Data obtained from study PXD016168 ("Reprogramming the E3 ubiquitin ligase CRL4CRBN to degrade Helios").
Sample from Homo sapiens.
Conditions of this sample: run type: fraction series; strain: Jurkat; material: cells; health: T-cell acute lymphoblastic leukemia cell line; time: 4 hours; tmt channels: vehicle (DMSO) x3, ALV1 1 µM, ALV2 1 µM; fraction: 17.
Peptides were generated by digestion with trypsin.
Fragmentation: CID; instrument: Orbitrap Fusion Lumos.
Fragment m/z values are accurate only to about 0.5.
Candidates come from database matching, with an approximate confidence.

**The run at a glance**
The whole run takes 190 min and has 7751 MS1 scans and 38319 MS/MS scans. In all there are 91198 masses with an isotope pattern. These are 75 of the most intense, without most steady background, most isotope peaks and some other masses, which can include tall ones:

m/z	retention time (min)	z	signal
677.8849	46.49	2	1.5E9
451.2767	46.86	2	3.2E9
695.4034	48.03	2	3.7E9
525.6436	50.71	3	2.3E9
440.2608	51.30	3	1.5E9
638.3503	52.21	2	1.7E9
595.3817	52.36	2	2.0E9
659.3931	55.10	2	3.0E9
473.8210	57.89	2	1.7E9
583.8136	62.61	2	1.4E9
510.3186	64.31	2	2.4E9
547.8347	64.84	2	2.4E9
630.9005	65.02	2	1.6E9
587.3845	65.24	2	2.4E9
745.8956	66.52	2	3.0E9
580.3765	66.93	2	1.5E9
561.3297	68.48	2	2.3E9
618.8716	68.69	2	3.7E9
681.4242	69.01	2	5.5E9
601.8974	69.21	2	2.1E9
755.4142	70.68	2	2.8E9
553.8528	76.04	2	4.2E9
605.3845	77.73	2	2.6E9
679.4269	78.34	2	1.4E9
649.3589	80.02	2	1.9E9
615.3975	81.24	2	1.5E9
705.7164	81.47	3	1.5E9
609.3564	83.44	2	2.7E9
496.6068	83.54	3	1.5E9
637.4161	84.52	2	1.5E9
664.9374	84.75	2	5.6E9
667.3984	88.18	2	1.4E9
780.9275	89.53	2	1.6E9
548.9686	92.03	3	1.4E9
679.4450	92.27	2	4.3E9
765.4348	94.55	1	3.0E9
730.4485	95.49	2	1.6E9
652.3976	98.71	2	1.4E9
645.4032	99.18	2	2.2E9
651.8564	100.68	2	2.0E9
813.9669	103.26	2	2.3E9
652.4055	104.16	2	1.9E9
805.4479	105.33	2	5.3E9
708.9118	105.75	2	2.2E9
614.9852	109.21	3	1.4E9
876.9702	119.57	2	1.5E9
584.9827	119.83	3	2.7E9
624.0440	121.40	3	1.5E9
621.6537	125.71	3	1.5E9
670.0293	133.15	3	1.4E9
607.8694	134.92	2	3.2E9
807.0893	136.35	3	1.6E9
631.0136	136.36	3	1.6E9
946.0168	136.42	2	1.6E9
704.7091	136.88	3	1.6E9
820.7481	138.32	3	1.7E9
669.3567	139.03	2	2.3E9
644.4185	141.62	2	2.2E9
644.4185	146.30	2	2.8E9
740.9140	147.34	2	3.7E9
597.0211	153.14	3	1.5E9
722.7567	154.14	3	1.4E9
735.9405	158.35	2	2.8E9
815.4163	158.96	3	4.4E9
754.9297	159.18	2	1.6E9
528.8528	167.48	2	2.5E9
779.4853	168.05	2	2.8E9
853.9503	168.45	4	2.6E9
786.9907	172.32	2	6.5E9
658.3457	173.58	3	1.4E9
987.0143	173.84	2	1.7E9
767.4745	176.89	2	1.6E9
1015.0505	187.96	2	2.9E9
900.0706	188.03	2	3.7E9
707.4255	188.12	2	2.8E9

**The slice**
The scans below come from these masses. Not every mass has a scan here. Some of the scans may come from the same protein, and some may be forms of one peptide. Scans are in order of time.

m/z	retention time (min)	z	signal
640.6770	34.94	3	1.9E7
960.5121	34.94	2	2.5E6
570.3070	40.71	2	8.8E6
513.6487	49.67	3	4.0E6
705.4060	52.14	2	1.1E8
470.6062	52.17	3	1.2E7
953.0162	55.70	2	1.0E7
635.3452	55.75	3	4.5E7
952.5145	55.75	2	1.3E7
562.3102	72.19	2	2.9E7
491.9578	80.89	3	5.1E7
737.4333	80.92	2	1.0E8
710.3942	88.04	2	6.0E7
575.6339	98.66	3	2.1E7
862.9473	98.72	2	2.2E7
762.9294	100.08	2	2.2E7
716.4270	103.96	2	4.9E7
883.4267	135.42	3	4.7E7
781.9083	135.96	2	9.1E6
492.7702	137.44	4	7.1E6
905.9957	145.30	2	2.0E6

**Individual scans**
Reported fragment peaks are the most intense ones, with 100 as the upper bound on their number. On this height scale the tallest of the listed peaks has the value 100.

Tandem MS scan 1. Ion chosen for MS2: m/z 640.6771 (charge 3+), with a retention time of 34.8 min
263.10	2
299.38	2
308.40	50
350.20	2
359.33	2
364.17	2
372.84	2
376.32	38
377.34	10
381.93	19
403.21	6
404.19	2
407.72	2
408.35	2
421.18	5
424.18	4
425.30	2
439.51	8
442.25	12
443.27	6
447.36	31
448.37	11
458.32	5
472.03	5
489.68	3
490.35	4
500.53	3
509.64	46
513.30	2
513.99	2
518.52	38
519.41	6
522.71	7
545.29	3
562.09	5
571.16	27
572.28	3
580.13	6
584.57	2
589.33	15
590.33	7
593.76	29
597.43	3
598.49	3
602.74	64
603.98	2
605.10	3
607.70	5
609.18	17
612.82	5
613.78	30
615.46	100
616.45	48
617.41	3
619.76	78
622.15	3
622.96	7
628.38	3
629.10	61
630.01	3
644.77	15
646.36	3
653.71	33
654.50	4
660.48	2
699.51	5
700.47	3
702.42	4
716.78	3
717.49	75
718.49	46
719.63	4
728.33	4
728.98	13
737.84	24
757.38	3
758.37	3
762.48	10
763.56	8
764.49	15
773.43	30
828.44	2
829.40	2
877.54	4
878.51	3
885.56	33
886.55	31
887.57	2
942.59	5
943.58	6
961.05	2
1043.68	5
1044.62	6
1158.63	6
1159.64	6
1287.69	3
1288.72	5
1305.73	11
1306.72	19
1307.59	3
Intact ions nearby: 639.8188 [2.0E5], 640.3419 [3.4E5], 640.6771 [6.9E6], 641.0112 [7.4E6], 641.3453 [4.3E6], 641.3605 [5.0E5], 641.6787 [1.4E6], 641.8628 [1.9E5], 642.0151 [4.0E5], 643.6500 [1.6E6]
Potential peptides:
1. (tmt)-EVSTAPAGTDM(ox)PAAK(tmt) | 99%
From: Polycomb protein EED (EED, O75530)
Peak annotations:
| m/z | ion |
|---|---|
| 308.40 | y4^2+ |
| 376.32 | y1 |
| 377.34 | y1 isotope |
| 381.93 | y5^2+ |
| 439.51 | y6^2+ |
| 447.36 | y2 |
| 448.37 | y2 isotope |
| 458.32 | b2 |
| 518.52 | y8^2+ or y3 |
| 597.43 | y4-18 |
| 602.74 | y10^2+ |
| 615.46 | y4 |
| 616.45 | y4 isotope |
| 628.38 | b4-18 |
| 646.36 | b4 |
| 653.71 | b11^2+ |
| 699.51 | b5-18 |
| 700.47 | b5-18 isotope |
| 717.49 | b5 |
| 718.49 | b5 isotope |
| 737.84 | b13^2+ |
| 762.48 | y5 |
| 877.54 | y6 |
| 878.51 | y6 isotope |
| 885.56 | b7 |
| 942.59 | b8 |
| 1043.68 | b9 |
| 1158.63 | b10 |
| 1287.69 | b11-18 |
| 1305.73 | b11 |

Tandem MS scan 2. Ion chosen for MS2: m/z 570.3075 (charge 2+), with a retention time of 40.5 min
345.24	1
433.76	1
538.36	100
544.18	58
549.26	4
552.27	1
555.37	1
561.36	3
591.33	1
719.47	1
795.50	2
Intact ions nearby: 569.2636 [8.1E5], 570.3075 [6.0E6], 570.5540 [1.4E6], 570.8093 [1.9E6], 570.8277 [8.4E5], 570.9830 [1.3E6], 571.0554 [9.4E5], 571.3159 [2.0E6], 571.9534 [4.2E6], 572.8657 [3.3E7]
Potential peptides:
1. (tmt)-DFVQVM(ox)R | 55%
2. (tmt)-DFVQM(ox)VR | 10%
The fragments do not clearly separate these candidates.
Peak annotations (top candidate):
| m/z | ion |
|---|---|
| 345.24 | b1 |
| 549.26 | y4 |
| 561.36 | precursor-18^2+ |
| 591.33 | b3 |
| 719.47 | b4 |

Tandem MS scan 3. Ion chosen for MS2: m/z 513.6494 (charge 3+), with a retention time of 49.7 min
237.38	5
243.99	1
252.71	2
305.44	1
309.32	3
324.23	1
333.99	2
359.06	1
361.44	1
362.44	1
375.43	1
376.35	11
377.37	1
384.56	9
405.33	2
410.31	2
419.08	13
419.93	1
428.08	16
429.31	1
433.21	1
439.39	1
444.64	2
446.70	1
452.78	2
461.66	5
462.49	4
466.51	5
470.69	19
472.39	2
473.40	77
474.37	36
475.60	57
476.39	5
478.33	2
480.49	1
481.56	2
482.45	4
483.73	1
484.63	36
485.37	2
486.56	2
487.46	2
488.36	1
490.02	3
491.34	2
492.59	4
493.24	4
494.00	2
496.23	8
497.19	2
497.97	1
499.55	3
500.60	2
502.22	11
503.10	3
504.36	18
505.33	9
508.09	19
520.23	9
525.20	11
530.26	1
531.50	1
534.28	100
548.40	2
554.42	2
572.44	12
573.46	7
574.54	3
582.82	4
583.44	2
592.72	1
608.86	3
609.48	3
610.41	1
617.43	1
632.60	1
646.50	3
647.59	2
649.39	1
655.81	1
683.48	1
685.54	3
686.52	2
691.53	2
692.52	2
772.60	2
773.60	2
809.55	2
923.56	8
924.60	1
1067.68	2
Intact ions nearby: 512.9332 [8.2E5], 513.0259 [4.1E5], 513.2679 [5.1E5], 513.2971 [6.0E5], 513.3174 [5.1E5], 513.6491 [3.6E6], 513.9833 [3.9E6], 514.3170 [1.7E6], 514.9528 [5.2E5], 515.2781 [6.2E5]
Potential peptides:
1. (tmt)-ELHGTSIVPK(tmt) | 99%
From: Lysine-specific demethylase 2A (KDM2A, Q9Y2K7)
Peak annotations:
| m/z | ion |
|---|---|
| 376.35 | y1 |
| 377.37 | y1 isotope |
| 384.56 | b5^2+ |
| 419.08 | b6-18^2+ |
| 428.08 | b6^2+ |
| 473.40 | y2 |
| 475.60 | b7-18^2+ |
| 484.63 | b7^2+ |
| 508.09 | precursor-18^3+ |
| 534.28 | y8^2+ or b8^2+ |
| 554.42 | y3-18 |
| 572.44 | y3 |
| 609.48 | b3 |
| 610.41 | b3 isotope |
| 685.54 | y4 |

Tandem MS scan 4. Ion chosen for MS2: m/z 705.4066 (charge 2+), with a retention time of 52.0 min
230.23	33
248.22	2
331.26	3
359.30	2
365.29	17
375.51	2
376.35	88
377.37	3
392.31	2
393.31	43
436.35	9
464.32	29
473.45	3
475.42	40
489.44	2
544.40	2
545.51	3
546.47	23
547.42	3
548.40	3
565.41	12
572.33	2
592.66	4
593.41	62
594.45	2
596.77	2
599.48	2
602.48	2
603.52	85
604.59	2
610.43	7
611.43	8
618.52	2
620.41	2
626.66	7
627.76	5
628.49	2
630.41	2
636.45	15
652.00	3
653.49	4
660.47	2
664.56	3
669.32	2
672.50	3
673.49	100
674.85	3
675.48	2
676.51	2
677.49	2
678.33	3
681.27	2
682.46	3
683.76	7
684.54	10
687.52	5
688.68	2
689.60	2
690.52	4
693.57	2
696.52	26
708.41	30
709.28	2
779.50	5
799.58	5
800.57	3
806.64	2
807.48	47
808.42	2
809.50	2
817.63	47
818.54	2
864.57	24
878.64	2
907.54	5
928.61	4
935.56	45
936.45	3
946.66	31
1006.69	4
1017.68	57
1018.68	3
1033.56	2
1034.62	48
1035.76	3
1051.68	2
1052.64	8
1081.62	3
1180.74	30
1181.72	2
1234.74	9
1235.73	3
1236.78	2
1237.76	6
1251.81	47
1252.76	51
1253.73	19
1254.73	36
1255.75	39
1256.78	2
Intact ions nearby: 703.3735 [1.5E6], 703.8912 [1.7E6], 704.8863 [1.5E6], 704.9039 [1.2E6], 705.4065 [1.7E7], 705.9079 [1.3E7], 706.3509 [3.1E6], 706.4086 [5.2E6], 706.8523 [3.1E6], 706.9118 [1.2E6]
Potential peptides:
1. (tmt)-YAEDVGAVK(tmt) | 99%
From: Pre-mRNA-splicing factor CWC25 homolog (CWC25, Q9NXE8)
Peak annotations:
| m/z | ion |
|---|---|
| 359.30 | y1-17 |
| 365.29 | a1 |
| 376.35 | y1 |
| 377.37 | y1 isotope |
| 393.31 | b1 |
| 436.35 | a2 |
| 464.32 | b2 |
| 475.42 | y2 |
| 546.47 | y3 |
| 547.42 | y3 isotope |
| 565.41 | a3 |
| 593.41 | b3 |
| 594.45 | b3 isotope |
| 603.52 | y4 |
| 604.59 | y4 isotope |
| 684.54 | y5-18 |
| 696.52 | precursor-18^2+ |
| 708.41 | b4 |
| 709.28 | b4 isotope |
| 779.50 | a5 |
| 799.58 | y6-18 |
| 807.48 | b5 |
| 808.42 | b5 isotope |
| 817.63 | y6 |
| 818.54 | y6 isotope |
| 864.57 | b6 |
| 907.54 | a7 |
| 928.61 | y7-18 |
| 935.56 | b7 |
| 936.45 | b7 isotope |
| 946.66 | y7 |
| 1017.68 | y8 |
| 1018.68 | y8 isotope |
| 1034.62 | b8 |
| 1035.76 | b8 isotope |

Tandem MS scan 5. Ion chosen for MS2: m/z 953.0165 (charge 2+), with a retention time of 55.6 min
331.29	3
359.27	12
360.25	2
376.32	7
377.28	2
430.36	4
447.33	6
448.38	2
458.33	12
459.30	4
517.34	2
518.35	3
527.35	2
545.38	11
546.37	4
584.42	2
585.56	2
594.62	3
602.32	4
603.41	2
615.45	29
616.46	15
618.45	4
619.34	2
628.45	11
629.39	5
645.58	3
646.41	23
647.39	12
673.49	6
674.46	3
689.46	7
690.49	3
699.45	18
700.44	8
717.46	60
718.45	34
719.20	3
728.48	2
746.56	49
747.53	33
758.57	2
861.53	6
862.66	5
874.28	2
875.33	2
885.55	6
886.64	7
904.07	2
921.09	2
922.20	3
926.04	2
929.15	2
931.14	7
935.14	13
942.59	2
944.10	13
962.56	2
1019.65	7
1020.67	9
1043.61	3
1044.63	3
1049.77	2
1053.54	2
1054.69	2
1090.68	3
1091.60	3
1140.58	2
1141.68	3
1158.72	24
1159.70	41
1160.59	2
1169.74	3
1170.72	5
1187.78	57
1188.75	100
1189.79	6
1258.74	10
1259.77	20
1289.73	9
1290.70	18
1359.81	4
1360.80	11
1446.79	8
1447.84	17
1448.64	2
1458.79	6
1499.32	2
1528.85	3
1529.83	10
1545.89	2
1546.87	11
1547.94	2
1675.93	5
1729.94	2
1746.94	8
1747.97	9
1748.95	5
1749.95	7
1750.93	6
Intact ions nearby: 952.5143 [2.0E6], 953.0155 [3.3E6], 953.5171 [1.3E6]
Potential peptides:
1. (tmt)-EVSTAPAGTDMPAAK(tmt) with an M+1 precursor | 99%
From: Polycomb protein EED (EED, O75530)
Peak annotations:
| m/z | ion |
|---|---|
| 331.29 | a1 |
| 359.27 | b1 |
| 360.25 | b1 isotope |
| 376.32 | y1 |
| 377.28 | y1 isotope |
| 447.33 | y2 |
| 448.38 | y2 isotope |
| 458.33 | b2 |
| 459.30 | b2 isotope |
| 517.34 | a3 |
| 518.35 | y3 |
| 527.35 | b3-18 |
| 545.38 | b3 |
| 546.37 | b3 isotope |
| 615.45 | y4 |
| 616.46 | y4 isotope |
| 618.45 | a4 |
| 628.45 | b4-18 |
| 629.39 | b4-18 isotope |
| 646.41 | b4 |
| 647.39 | b4 isotope |
| 689.46 | a5 |
| 699.45 | b5-18 |
| 700.44 | b5-18 isotope |
| 717.46 | b5 |
| 718.45 | b5 isotope |
| 728.48 | y5-18 |
| 746.56 | y5 |
| 861.53 | y6 |
| 885.55 | b7 |
| 942.59 | b8 |
| 962.56 | y7 |
| 1019.65 | y8 |
| 1043.61 | b9 |
| 1090.68 | y9 |
| 1140.58 | b10-18 |
| 1158.72 | b10 |
| 1169.74 | y10-18 |
| 1170.72 | y10-17 |
| 1187.78 | y10 |
| 1258.74 | y11 |
| 1289.73 | b11 |
| 1359.81 | y12 |
| 1446.79 | y13 |
| 1545.89 | y14 |

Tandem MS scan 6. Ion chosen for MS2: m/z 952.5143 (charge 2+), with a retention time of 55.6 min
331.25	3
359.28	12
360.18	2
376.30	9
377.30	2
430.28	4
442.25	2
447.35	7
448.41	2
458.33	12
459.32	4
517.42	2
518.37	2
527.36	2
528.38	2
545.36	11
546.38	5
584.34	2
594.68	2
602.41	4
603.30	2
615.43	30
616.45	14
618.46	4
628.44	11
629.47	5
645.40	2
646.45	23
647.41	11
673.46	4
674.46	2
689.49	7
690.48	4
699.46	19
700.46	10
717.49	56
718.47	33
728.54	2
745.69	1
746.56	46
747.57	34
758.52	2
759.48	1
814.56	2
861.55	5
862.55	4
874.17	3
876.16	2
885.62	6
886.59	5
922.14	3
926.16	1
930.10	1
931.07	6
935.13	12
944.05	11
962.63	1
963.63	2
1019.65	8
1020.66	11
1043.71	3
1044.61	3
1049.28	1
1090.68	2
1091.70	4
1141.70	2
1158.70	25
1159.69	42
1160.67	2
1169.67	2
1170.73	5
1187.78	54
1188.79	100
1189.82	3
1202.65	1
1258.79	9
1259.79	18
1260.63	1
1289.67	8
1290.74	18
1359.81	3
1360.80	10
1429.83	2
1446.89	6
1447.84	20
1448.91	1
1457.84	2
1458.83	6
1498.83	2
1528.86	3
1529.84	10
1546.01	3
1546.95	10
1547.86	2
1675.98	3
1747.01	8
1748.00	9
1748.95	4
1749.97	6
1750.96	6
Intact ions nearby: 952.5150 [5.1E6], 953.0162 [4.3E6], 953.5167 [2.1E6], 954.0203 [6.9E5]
Relative to scan 1, the neutral mass is about 16.00 Da lighter. Shared peaks include that scan's b4, b5, b7, b9, b10, y1, y2 and y4. Moved by the same mass: that scan's b11 to 1289.67, y5 to 746.56, y6 to 861.55.
Potential peptides:
1. (tmt)-EVSTAPAGTDMPAAK(tmt) | 99%
From: Polycomb protein EED (EED, O75530)
Peak annotations:
| m/z | ion |
|---|---|
| 331.25 | a1 |
| 359.28 | b1 |
| 360.18 | b1 isotope |
| 376.30 | y1 |
| 377.30 | y1 isotope |
| 447.35 | y2 |
| 448.41 | y2 isotope |
| 458.33 | b2 |
| 459.32 | b2 isotope |
| 517.42 | a3 |
| 527.36 | b3-18 |
| 545.36 | b3 |
| 546.38 | b3 isotope |
| 615.43 | y4 |
| 616.45 | y4 isotope |
| 618.46 | a4 |
| 628.44 | b4-18 |
| 629.47 | b4-18 isotope |
| 646.45 | b4 |
| 647.41 | b4 isotope |
| 689.49 | a5 |
| 699.46 | b5-18 |
| 700.46 | b5-18 isotope |
| 717.49 | b5 |
| 718.47 | b5 isotope |
| 728.54 | y5-18 |
| 746.56 | y5 |
| 814.56 | b6 |
| 861.55 | y6 |
| 885.62 | b7 |
| 1019.65 | y8 |
| 1043.71 | b9 |
| 1090.68 | y9 |
| 1158.70 | b10 |
| 1169.67 | y10-18 |
| 1170.73 | y10-17 |
| 1187.78 | y10 |
| 1258.79 | y11 |
| 1289.67 | b11 |
| 1359.81 | y12 |
| 1446.89 | y13 |
| 1457.84 | b13 |
| 1546.01 | y14 |

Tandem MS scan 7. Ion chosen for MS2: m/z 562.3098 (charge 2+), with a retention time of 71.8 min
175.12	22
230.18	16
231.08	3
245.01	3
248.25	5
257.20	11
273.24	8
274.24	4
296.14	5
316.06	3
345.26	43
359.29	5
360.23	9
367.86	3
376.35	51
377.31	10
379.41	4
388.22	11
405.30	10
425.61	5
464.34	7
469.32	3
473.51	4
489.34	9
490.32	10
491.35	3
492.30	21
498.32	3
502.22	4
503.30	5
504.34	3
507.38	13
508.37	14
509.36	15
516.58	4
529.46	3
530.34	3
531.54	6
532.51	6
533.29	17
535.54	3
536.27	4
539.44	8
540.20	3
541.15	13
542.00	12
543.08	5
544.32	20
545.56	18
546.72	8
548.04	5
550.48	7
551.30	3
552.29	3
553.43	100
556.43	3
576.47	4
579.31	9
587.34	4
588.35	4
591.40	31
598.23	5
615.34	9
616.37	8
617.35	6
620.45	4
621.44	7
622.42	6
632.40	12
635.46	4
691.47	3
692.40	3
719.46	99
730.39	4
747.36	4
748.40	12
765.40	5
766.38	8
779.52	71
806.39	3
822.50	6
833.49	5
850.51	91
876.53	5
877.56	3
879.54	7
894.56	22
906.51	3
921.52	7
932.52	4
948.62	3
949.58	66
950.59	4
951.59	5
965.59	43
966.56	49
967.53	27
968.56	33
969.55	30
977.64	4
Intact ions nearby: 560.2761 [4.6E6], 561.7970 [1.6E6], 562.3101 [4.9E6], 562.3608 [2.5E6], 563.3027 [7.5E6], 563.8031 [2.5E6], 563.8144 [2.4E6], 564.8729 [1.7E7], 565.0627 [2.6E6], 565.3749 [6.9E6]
Potential peptides:
1. (tmt)-DFVQMVR | 99%
From: Ubiquitin-associated and SH3 domain-containing protein B (UBASH3B, Q8TF42)
Peak annotations:
| m/z | ion |
|---|---|
| 175.12 | y1 |
| 257.20 | y2-17 |
| 274.24 | y2 |
| 345.26 | b1 |
| 388.22 | y3-17 |
| 405.30 | y3 |
| 464.34 | a2 |
| 492.30 | b2 |
| 533.29 | y4 |
| 553.43 | precursor-18^2+ |
| 591.40 | b3 |
| 615.34 | y5-17 |
| 632.40 | y5 |
| 691.47 | a4 |
| 719.46 | b4 |
| 779.52 | y6 |
| 833.49 | b5-17 |
| 850.51 | b5 |
| 932.52 | b6-17 |
| 949.58 | b6 |
| 950.59 | b6 isotope |

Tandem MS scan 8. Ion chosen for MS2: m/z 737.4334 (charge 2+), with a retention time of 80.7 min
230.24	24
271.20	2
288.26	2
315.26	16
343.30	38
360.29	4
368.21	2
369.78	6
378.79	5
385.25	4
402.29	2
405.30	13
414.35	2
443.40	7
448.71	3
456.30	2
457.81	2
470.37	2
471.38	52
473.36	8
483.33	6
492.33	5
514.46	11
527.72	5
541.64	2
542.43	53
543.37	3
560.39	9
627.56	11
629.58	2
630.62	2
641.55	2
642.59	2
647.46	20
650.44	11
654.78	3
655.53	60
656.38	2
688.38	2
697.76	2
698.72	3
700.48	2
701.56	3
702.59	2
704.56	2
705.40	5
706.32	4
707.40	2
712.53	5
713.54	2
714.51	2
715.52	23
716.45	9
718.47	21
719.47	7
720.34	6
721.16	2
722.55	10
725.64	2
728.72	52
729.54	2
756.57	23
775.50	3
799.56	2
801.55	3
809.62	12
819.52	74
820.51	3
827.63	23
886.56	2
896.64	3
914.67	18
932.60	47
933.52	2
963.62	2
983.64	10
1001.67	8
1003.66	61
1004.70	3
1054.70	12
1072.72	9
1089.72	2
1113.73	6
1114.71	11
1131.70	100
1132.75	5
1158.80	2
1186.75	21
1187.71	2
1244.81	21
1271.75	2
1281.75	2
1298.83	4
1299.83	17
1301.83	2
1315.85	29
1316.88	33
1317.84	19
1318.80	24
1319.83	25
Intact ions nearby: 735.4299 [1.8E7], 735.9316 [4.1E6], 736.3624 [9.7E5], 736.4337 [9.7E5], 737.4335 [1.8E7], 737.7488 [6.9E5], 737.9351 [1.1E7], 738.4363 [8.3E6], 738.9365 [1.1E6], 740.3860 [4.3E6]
Potential peptides:
1. (tmt)-LQAITASSANLR | 99%
From: Lysine-specific demethylase 2A (KDM2A, Q9Y2K7)
Peak annotations:
| m/z | ion |
|---|---|
| 288.26 | y2 |
| 315.26 | a1 or y6-18^2+ |
| 343.30 | b1 |
| 385.25 | y3-17 |
| 402.29 | y3 |
| 443.40 | a2 |
| 471.38 | b2 |
| 473.36 | y4 |
| 514.46 | a3 |
| 542.43 | b3 |
| 560.39 | y5 |
| 627.56 | a4 |
| 647.46 | y6 |
| 655.53 | b4 |
| 656.38 | b4 isotope |
| 700.48 | y7-18 |
| 718.47 | y7 |
| 719.47 | y7 isotope |
| 728.72 | precursor-18^2+ |
| 756.57 | b5 |
| 801.55 | y8-18 |
| 809.62 | b6-18 |
| 819.52 | y8 |
| 820.51 | y8 isotope |
| 827.63 | b6 |
| 896.64 | b7-18 |
| 914.67 | b7 |
| 932.60 | y9 |
| 933.52 | y9 isotope |
| 983.64 | b8-18 |
| 1001.67 | b8 |
| 1003.66 | y10 |
| 1004.70 | y10 isotope |
| 1054.70 | b9-18 |
| 1072.72 | b9 |
| 1113.73 | y11-18 |
| 1114.71 | y11-17 |
| 1131.70 | y11 |
| 1132.75 | y11 isotope |
| 1158.80 | a10 |
| 1186.75 | b10 |
| 1187.71 | b10 isotope |
| 1299.83 | b11 |

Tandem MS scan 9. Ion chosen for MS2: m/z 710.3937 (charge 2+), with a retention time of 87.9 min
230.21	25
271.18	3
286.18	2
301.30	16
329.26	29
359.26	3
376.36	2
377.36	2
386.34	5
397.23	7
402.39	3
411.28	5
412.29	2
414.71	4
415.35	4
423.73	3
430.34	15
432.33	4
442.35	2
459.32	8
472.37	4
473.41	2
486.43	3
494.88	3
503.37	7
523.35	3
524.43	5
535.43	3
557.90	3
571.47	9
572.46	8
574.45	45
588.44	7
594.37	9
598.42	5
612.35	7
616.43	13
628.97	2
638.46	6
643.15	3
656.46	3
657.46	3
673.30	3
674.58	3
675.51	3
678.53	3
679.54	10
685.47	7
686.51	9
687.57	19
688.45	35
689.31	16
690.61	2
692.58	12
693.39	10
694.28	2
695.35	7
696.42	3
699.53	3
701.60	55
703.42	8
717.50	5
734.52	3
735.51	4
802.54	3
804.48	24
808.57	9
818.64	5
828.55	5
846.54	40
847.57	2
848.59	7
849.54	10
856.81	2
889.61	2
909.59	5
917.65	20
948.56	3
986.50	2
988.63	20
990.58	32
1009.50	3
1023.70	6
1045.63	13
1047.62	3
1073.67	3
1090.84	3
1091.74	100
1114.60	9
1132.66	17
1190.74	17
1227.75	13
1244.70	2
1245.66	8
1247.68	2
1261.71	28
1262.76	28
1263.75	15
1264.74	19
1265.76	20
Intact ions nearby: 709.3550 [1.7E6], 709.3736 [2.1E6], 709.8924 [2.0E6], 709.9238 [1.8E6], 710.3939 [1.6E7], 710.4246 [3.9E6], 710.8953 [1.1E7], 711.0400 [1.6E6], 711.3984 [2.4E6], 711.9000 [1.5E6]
Potential peptides:
1. (tmt)-VTWTEAAGSIR | 99%
From: Quinone oxidoreductase-like protein 1 (CRYZL1, O95825)
Peak annotations:
| m/z | ion |
|---|---|
| 301.30 | a1 |
| 329.26 | b1 |
| 402.39 | a2 |
| 415.35 | y4-17 |
| 430.34 | b2 |
| 432.33 | y4 |
| 486.43 | y5-17 |
| 503.37 | y5 |
| 574.45 | y6 |
| 588.44 | a3 |
| 598.42 | b3-18 |
| 616.43 | b3 |
| 685.47 | y7-18 |
| 686.51 | y7-17 |
| 699.53 | b4-18 |
| 701.60 | precursor-18^2+ |
| 703.42 | y7 |
| 717.50 | b4 |
| 804.48 | y8 |
| 828.55 | b5-18 |
| 846.54 | b5 |
| 847.57 | b5 isotope |
| 889.61 | a6 |
| 917.65 | b6 |
| 988.63 | b7 |
| 990.58 | y9 |
| 1045.63 | b8 |
| 1073.67 | y10-18 |
| 1091.74 | y10 |
| 1114.60 | b9-18 |
| 1132.66 | b9 |
| 1227.75 | b10-18 |
| 1245.66 | b10 |

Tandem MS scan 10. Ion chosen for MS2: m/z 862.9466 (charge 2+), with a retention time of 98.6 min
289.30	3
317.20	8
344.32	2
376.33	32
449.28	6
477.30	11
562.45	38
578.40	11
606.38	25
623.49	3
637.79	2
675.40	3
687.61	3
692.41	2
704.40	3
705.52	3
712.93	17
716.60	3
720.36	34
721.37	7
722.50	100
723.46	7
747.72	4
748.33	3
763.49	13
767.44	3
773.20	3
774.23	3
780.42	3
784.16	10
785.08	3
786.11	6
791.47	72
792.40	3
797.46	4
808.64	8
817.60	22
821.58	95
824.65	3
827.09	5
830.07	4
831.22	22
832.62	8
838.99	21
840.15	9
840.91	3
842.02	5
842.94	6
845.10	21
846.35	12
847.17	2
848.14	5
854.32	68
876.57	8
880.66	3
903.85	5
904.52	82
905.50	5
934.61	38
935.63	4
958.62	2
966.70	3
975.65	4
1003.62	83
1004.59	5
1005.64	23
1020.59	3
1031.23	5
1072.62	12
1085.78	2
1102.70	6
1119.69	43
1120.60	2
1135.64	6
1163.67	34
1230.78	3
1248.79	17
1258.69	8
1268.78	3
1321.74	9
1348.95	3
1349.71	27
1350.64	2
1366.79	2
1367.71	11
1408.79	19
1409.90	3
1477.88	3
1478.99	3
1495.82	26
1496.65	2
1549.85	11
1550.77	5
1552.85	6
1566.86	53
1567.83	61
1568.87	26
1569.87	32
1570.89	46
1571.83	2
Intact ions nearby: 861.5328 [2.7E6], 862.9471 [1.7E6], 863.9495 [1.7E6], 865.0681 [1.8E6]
Potential peptides:
1. (tmt)-SC(cam)ENAIVC(cam)WK(tmt) | 99%
From: Polycomb protein EED (EED, O75530)
Peak annotations:
| m/z | ion |
|---|---|
| 289.30 | a1 |
| 317.20 | b1 |
| 376.33 | y1 |
| 449.28 | a2 |
| 477.30 | b2 |
| 562.45 | y2 |
| 578.40 | a3 |
| 606.38 | b3 |
| 692.41 | a4 |
| 720.36 | b4 |
| 721.37 | b4 isotope |
| 722.50 | y3 |
| 723.46 | y3 isotope |
| 763.49 | a5 |
| 791.47 | b5 |
| 792.40 | b5 isotope |
| 821.58 | y4 |
| 854.32 | precursor-18^2+ |
| 876.57 | a6 |
| 904.52 | b6 |
| 905.50 | b6 isotope |
| 934.61 | y5 |
| 935.63 | y5 isotope |
| 975.65 | a7 |
| 1003.62 | b7 |
| 1004.59 | b7 isotope |
| 1005.64 | y6 |
| 1102.70 | y7-17 |
| 1119.69 | y7 |
| 1120.60 | y7 isotope |
| 1135.64 | a8 |
| 1163.67 | b8 |
| 1230.78 | y8-18 |
| 1248.79 | y8 |
| 1321.74 | a9 |
| 1349.71 | b9 |
| 1350.64 | b9 isotope |
| 1408.79 | y9 |
| 1409.90 | y9 isotope |

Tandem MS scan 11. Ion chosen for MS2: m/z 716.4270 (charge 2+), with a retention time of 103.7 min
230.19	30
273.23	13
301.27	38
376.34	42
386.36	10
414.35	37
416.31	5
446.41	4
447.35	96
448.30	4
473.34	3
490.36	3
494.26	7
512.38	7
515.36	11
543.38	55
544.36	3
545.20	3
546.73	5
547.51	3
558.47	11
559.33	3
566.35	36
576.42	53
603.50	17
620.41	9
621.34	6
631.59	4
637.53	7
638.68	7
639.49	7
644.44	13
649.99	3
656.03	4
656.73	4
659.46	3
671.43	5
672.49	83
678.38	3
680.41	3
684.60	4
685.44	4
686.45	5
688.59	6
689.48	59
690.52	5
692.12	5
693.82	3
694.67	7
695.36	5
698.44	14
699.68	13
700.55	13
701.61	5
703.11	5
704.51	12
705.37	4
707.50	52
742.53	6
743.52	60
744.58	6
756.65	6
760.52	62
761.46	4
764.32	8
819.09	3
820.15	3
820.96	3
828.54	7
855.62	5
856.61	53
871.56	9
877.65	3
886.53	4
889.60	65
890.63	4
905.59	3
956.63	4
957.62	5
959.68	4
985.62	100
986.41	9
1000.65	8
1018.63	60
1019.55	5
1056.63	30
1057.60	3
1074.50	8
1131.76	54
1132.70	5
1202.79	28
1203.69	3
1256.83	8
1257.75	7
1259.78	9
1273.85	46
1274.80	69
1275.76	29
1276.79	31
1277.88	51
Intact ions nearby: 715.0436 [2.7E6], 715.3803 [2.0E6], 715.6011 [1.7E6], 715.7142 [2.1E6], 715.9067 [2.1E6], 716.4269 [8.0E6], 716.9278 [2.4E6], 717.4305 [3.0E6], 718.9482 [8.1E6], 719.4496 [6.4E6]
Potential peptides:
1. (tmt)-ALEEALEAK(tmt) | 99%
From: Myosin-10 (MYH10, P35580) (or a close relative)
Peak annotations:
| m/z | ion |
|---|---|
| 273.23 | a1 |
| 301.27 | b1 |
| 376.34 | y1 |
| 386.36 | a2 |
| 414.35 | b2 |
| 447.35 | y2 |
| 448.30 | y2 isotope |
| 515.36 | a3 |
| 543.38 | b3 |
| 544.36 | b3 isotope |
| 558.47 | y3-18 |
| 566.35 | y8^2+ |
| 576.42 | y3 |
| 644.44 | a4 |
| 671.43 | y4-18 |
| 672.49 | b4 |
| 689.48 | y4 |
| 690.52 | y4 isotope |
| 707.50 | precursor-18^2+ |
| 742.53 | y5-18 |
| 743.52 | b5 |
| 744.58 | b5 isotope |
| 760.52 | y5 |
| 761.46 | y5 isotope |
| 828.54 | a6 |
| 856.61 | b6 |
| 871.56 | y6-18 |
| 889.60 | y6 |
| 890.63 | y6 isotope |
| 957.62 | a7 |
| 985.62 | b7 |
| 1000.65 | y7-18 |
| 1018.63 | y7 |
| 1019.55 | y7 isotope |
| 1056.63 | b8 |
| 1057.60 | b8 isotope |
| 1131.76 | y8 |
| 1132.70 | y8 isotope |

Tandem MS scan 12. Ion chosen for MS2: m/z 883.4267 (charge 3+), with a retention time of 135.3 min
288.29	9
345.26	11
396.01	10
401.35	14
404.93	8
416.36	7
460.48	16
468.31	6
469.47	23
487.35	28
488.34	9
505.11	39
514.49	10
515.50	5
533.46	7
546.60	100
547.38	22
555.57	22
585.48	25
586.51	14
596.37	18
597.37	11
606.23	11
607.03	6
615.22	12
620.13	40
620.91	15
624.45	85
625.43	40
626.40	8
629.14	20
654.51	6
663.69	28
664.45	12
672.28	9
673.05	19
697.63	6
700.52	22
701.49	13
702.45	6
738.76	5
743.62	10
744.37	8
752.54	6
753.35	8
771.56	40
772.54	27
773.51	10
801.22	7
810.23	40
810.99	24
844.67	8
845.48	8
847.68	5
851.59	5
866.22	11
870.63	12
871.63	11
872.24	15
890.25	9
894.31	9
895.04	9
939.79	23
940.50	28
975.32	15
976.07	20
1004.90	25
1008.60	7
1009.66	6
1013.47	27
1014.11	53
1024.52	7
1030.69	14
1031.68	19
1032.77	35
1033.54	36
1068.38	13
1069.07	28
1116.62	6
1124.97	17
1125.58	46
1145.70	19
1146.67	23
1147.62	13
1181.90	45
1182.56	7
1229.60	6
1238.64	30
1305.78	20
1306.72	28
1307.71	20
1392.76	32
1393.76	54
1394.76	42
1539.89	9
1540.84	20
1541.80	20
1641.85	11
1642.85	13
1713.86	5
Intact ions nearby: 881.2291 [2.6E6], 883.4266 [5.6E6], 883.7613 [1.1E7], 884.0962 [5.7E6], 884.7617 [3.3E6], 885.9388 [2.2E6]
Potential peptides:
1. (tmt)-DAAHPSEATFSC(cam)DC(cam)VADALILR | 99%
From: Non-homologous end-joining factor 1 (NHEJ1, Q9H9Q4)
Peak annotations:
| m/z | ion |
|---|---|
| 288.29 | y2 |
| 345.26 | b1 |
| 401.35 | y3 |
| 404.93 | b6^2+ |
| 416.36 | b2 |
| 469.47 | b7^2+ |
| 487.35 | b3 |
| 488.34 | b3 isotope |
| 505.11 | b8^2+ |
| 514.49 | y4 |
| 555.57 | b9^2+ |
| 585.48 | y5 |
| 596.37 | a4 |
| 624.45 | b4 |
| 625.43 | b4 isotope |
| 629.14 | b10^2+ |
| 672.28 | b11^2+ |
| 700.52 | y6 |
| 701.49 | y6 isotope |
| 743.62 | b12-18^2+ |
| 752.54 | b12^2+ |
| 771.56 | y7 |
| 810.23 | b13^2+ |
| 847.68 | y15-18^2+ |
| 870.63 | y8 |
| 890.25 | b14^2+ |
| 939.79 | b15^2+ |
| 975.32 | b16^2+ |
| 1008.60 | b8 |
| 1030.69 | y9 |
| 1032.77 | b17^2+ |
| 1145.70 | y10 |
| 1238.64 | b10-18 |
| 1305.78 | y11 |
| 1392.76 | y12 |
| 1539.89 | y13 |

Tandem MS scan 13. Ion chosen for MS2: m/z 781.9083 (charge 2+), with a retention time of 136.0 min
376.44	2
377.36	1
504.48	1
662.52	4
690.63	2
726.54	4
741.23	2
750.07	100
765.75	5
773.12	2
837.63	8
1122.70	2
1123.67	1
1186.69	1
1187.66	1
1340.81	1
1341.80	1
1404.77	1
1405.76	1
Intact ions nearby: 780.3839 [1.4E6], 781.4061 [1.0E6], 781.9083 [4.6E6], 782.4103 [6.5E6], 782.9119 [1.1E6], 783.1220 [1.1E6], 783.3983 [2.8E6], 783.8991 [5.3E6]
Potential peptides:
1. (tmt)-FSM(ox)DFWQK(tmt) | 90%
From: Polycomb protein EED (EED, O75530)
Peak annotations:
| m/z | ion |
|---|---|
| 376.44 | y1 |
| 504.48 | y2 |
| 690.63 | y3 |
| 726.54 | b4 |
| 837.63 | y4 |

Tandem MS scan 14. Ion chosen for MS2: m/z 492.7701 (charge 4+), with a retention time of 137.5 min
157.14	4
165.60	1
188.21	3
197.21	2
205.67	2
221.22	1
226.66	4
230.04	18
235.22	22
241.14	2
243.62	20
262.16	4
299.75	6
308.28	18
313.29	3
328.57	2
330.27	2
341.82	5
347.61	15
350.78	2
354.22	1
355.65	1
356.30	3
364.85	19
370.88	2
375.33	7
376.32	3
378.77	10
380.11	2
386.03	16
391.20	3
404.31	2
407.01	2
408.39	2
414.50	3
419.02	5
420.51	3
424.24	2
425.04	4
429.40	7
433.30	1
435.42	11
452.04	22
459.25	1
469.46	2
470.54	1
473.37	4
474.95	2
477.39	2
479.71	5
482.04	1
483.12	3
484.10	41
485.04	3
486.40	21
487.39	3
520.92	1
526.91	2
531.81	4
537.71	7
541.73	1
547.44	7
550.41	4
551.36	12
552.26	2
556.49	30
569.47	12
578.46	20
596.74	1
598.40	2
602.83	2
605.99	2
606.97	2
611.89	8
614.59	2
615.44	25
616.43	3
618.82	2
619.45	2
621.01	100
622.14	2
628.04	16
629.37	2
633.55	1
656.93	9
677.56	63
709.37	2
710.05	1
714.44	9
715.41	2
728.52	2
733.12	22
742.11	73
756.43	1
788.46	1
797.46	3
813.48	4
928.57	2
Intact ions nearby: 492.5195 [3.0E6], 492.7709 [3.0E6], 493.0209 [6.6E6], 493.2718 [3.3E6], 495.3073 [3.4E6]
Potential peptides:
1. K(tmt)QELEEILHDLESR | 95%
From: Myosin-10 (MYH10, P35580)
Peak annotations:
| m/z | ion |
|---|---|
| 157.14 | y1-18 |
| 262.16 | y2 |
| 308.28 | b3^2+ |
| 330.27 | a1 |
| 364.85 | b4^2+ |
| 378.77 | y6^2+ |
| 391.20 | y3 |
| 435.42 | y7^2+ |
| 452.04 | y11^3+ |
| 486.40 | b2 |
| 487.39 | b2 isotope |
| 550.41 | b7^2+ |
| 556.49 | y9^2+ |
| 606.97 | b8^2+ |
| 615.44 | b3 |
| 616.43 | b3 isotope |
| 619.45 | y5 |
| 621.01 | y10^2+ |
| 677.56 | y11^2+ |
| 733.12 | b10^2+ or y12-18^2+ |
| 742.11 | y12^2+ |

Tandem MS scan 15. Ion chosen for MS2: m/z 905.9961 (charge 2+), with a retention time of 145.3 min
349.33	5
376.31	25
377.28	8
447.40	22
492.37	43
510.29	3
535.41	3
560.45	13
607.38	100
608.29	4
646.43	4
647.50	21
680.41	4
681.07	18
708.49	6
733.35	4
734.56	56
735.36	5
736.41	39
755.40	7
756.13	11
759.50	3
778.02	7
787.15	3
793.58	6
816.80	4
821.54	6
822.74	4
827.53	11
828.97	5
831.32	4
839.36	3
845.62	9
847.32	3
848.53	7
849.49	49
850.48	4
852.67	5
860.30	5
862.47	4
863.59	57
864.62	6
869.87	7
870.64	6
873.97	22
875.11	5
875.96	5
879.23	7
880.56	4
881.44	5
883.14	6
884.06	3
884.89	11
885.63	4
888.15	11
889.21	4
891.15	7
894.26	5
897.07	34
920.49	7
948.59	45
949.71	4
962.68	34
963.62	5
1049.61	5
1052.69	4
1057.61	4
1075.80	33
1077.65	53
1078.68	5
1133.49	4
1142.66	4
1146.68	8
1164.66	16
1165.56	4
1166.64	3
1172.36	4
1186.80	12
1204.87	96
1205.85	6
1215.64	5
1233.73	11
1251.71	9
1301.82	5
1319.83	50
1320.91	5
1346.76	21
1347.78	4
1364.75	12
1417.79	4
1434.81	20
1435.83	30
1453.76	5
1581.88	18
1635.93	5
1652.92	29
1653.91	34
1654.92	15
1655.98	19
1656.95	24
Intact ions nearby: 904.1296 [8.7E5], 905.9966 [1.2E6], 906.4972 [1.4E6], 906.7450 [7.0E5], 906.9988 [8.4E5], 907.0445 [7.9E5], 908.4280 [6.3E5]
Potential peptides:
1. (tmt)-FDDELVESSLAK(tmt) | 99%
From: Microspherule protein 1 (MCRS1, Q96EZ8)
Peak annotations:
| m/z | ion |
|---|---|
| 349.33 | a1 |
| 376.31 | y1 |
| 377.28 | b1 |
| 447.40 | y2 |
| 492.37 | b2 |
| 560.45 | y3 |
| 607.38 | b3 |
| 608.29 | b3 isotope |
| 647.50 | y4 |
| 708.49 | a4 |
| 734.56 | y5 |
| 735.36 | y5 isotope |
| 736.41 | b4 |
| 821.54 | a5 |
| 845.62 | y6-18 |
| 849.49 | b5 |
| 850.48 | b5 isotope |
| 863.59 | y6 |
| 864.62 | y6 isotope |
| 897.07 | precursor-18^2+ |
| 948.59 | b6 |
| 949.71 | b6 isotope |
| 962.68 | y7 |
| 963.62 | y7 isotope |
| 1049.61 | a7 |
| 1075.80 | y8 |
| 1077.65 | b7 |
| 1078.68 | b7 isotope |
| 1146.68 | b8-18 |
| 1164.66 | b8 |
| 1165.56 | b8 isotope |
| 1186.80 | y9-18 |
| 1204.87 | y9 |
| 1205.85 | y9 isotope |
| 1233.73 | b9-18 |
| 1251.71 | b9 |
| 1301.82 | y10-18 |
| 1319.83 | y10 |
| 1320.91 | y10 isotope |
| 1346.76 | b10-18 |
| 1347.78 | b10-18 isotope |
| 1364.75 | b10 |
| 1434.81 | y11 |
| 1435.83 | b11 |

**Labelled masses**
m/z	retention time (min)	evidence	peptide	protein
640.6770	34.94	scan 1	(tmt)-EVSTAPAGTDM(ox)PAAK(tmt)	EED
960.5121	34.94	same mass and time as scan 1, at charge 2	(tmt)-EVSTAPAGTDM(ox)PAAK(tmt)	EED
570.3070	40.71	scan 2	(tmt)-DFVQVM(ox)R (uncertain)	-
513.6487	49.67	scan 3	(tmt)-ELHGTSIVPK(tmt)	KDM2A
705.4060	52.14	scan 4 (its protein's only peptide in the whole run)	(tmt)-YAEDVGAVK(tmt)	CWC25 (rests on one peptide)
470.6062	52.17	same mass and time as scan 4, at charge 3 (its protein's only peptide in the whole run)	(tmt)-YAEDVGAVK(tmt)	CWC25 (rests on one peptide)
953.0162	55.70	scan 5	(tmt)-EVSTAPAGTDMPAAK(tmt) with an M+1 precursor	EED
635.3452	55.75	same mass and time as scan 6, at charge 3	(tmt)-EVSTAPAGTDMPAAK(tmt)	EED
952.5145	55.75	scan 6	(tmt)-EVSTAPAGTDMPAAK(tmt)	EED
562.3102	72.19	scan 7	(tmt)-DFVQMVR	UBASH3B
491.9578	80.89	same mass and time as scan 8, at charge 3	(tmt)-LQAITASSANLR	KDM2A
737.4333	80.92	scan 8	(tmt)-LQAITASSANLR	KDM2A
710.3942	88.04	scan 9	(tmt)-VTWTEAAGSIR	CRYZL1
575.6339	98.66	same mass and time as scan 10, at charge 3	(tmt)-SC(cam)ENAIVC(cam)WK(tmt)	EED
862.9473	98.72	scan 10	(tmt)-SC(cam)ENAIVC(cam)WK(tmt)	EED
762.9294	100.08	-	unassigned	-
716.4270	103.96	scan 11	(tmt)-ALEEALEAK(tmt)	MYH10 (or a close relative)
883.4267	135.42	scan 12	(tmt)-DAAHPSEATFSC(cam)DC(cam)VADALILR	NHEJ1
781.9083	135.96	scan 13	(tmt)-FSM(ox)DFWQK(tmt)	EED
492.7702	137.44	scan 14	K(tmt)QELEEILHDLESR	MYH10
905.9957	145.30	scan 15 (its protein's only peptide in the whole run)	(tmt)-FDDELVESSLAK(tmt)	MCRS1 (rests on one peptide)

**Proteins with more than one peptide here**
- Scans 1, 5, 6, 10 and 13: 3 peptides of Polycomb protein EED (EED, O75530). These scans cover residues 5-19, 323-332 and 368-375 of its 441 residues.
- Scans 3 and 8: 2 peptides of Lysine-specific demethylase 2A (KDM2A, Q9Y2K7). These scans cover residues 809-830 of its 1162 residues.
- Scans 11 and 14: 2 peptides of Myosin-10 (MYH10, P35580). These scans cover residues 917-930 and 1491-1499 of its 1976 residues. 1 of the peptides could also come from a close relative.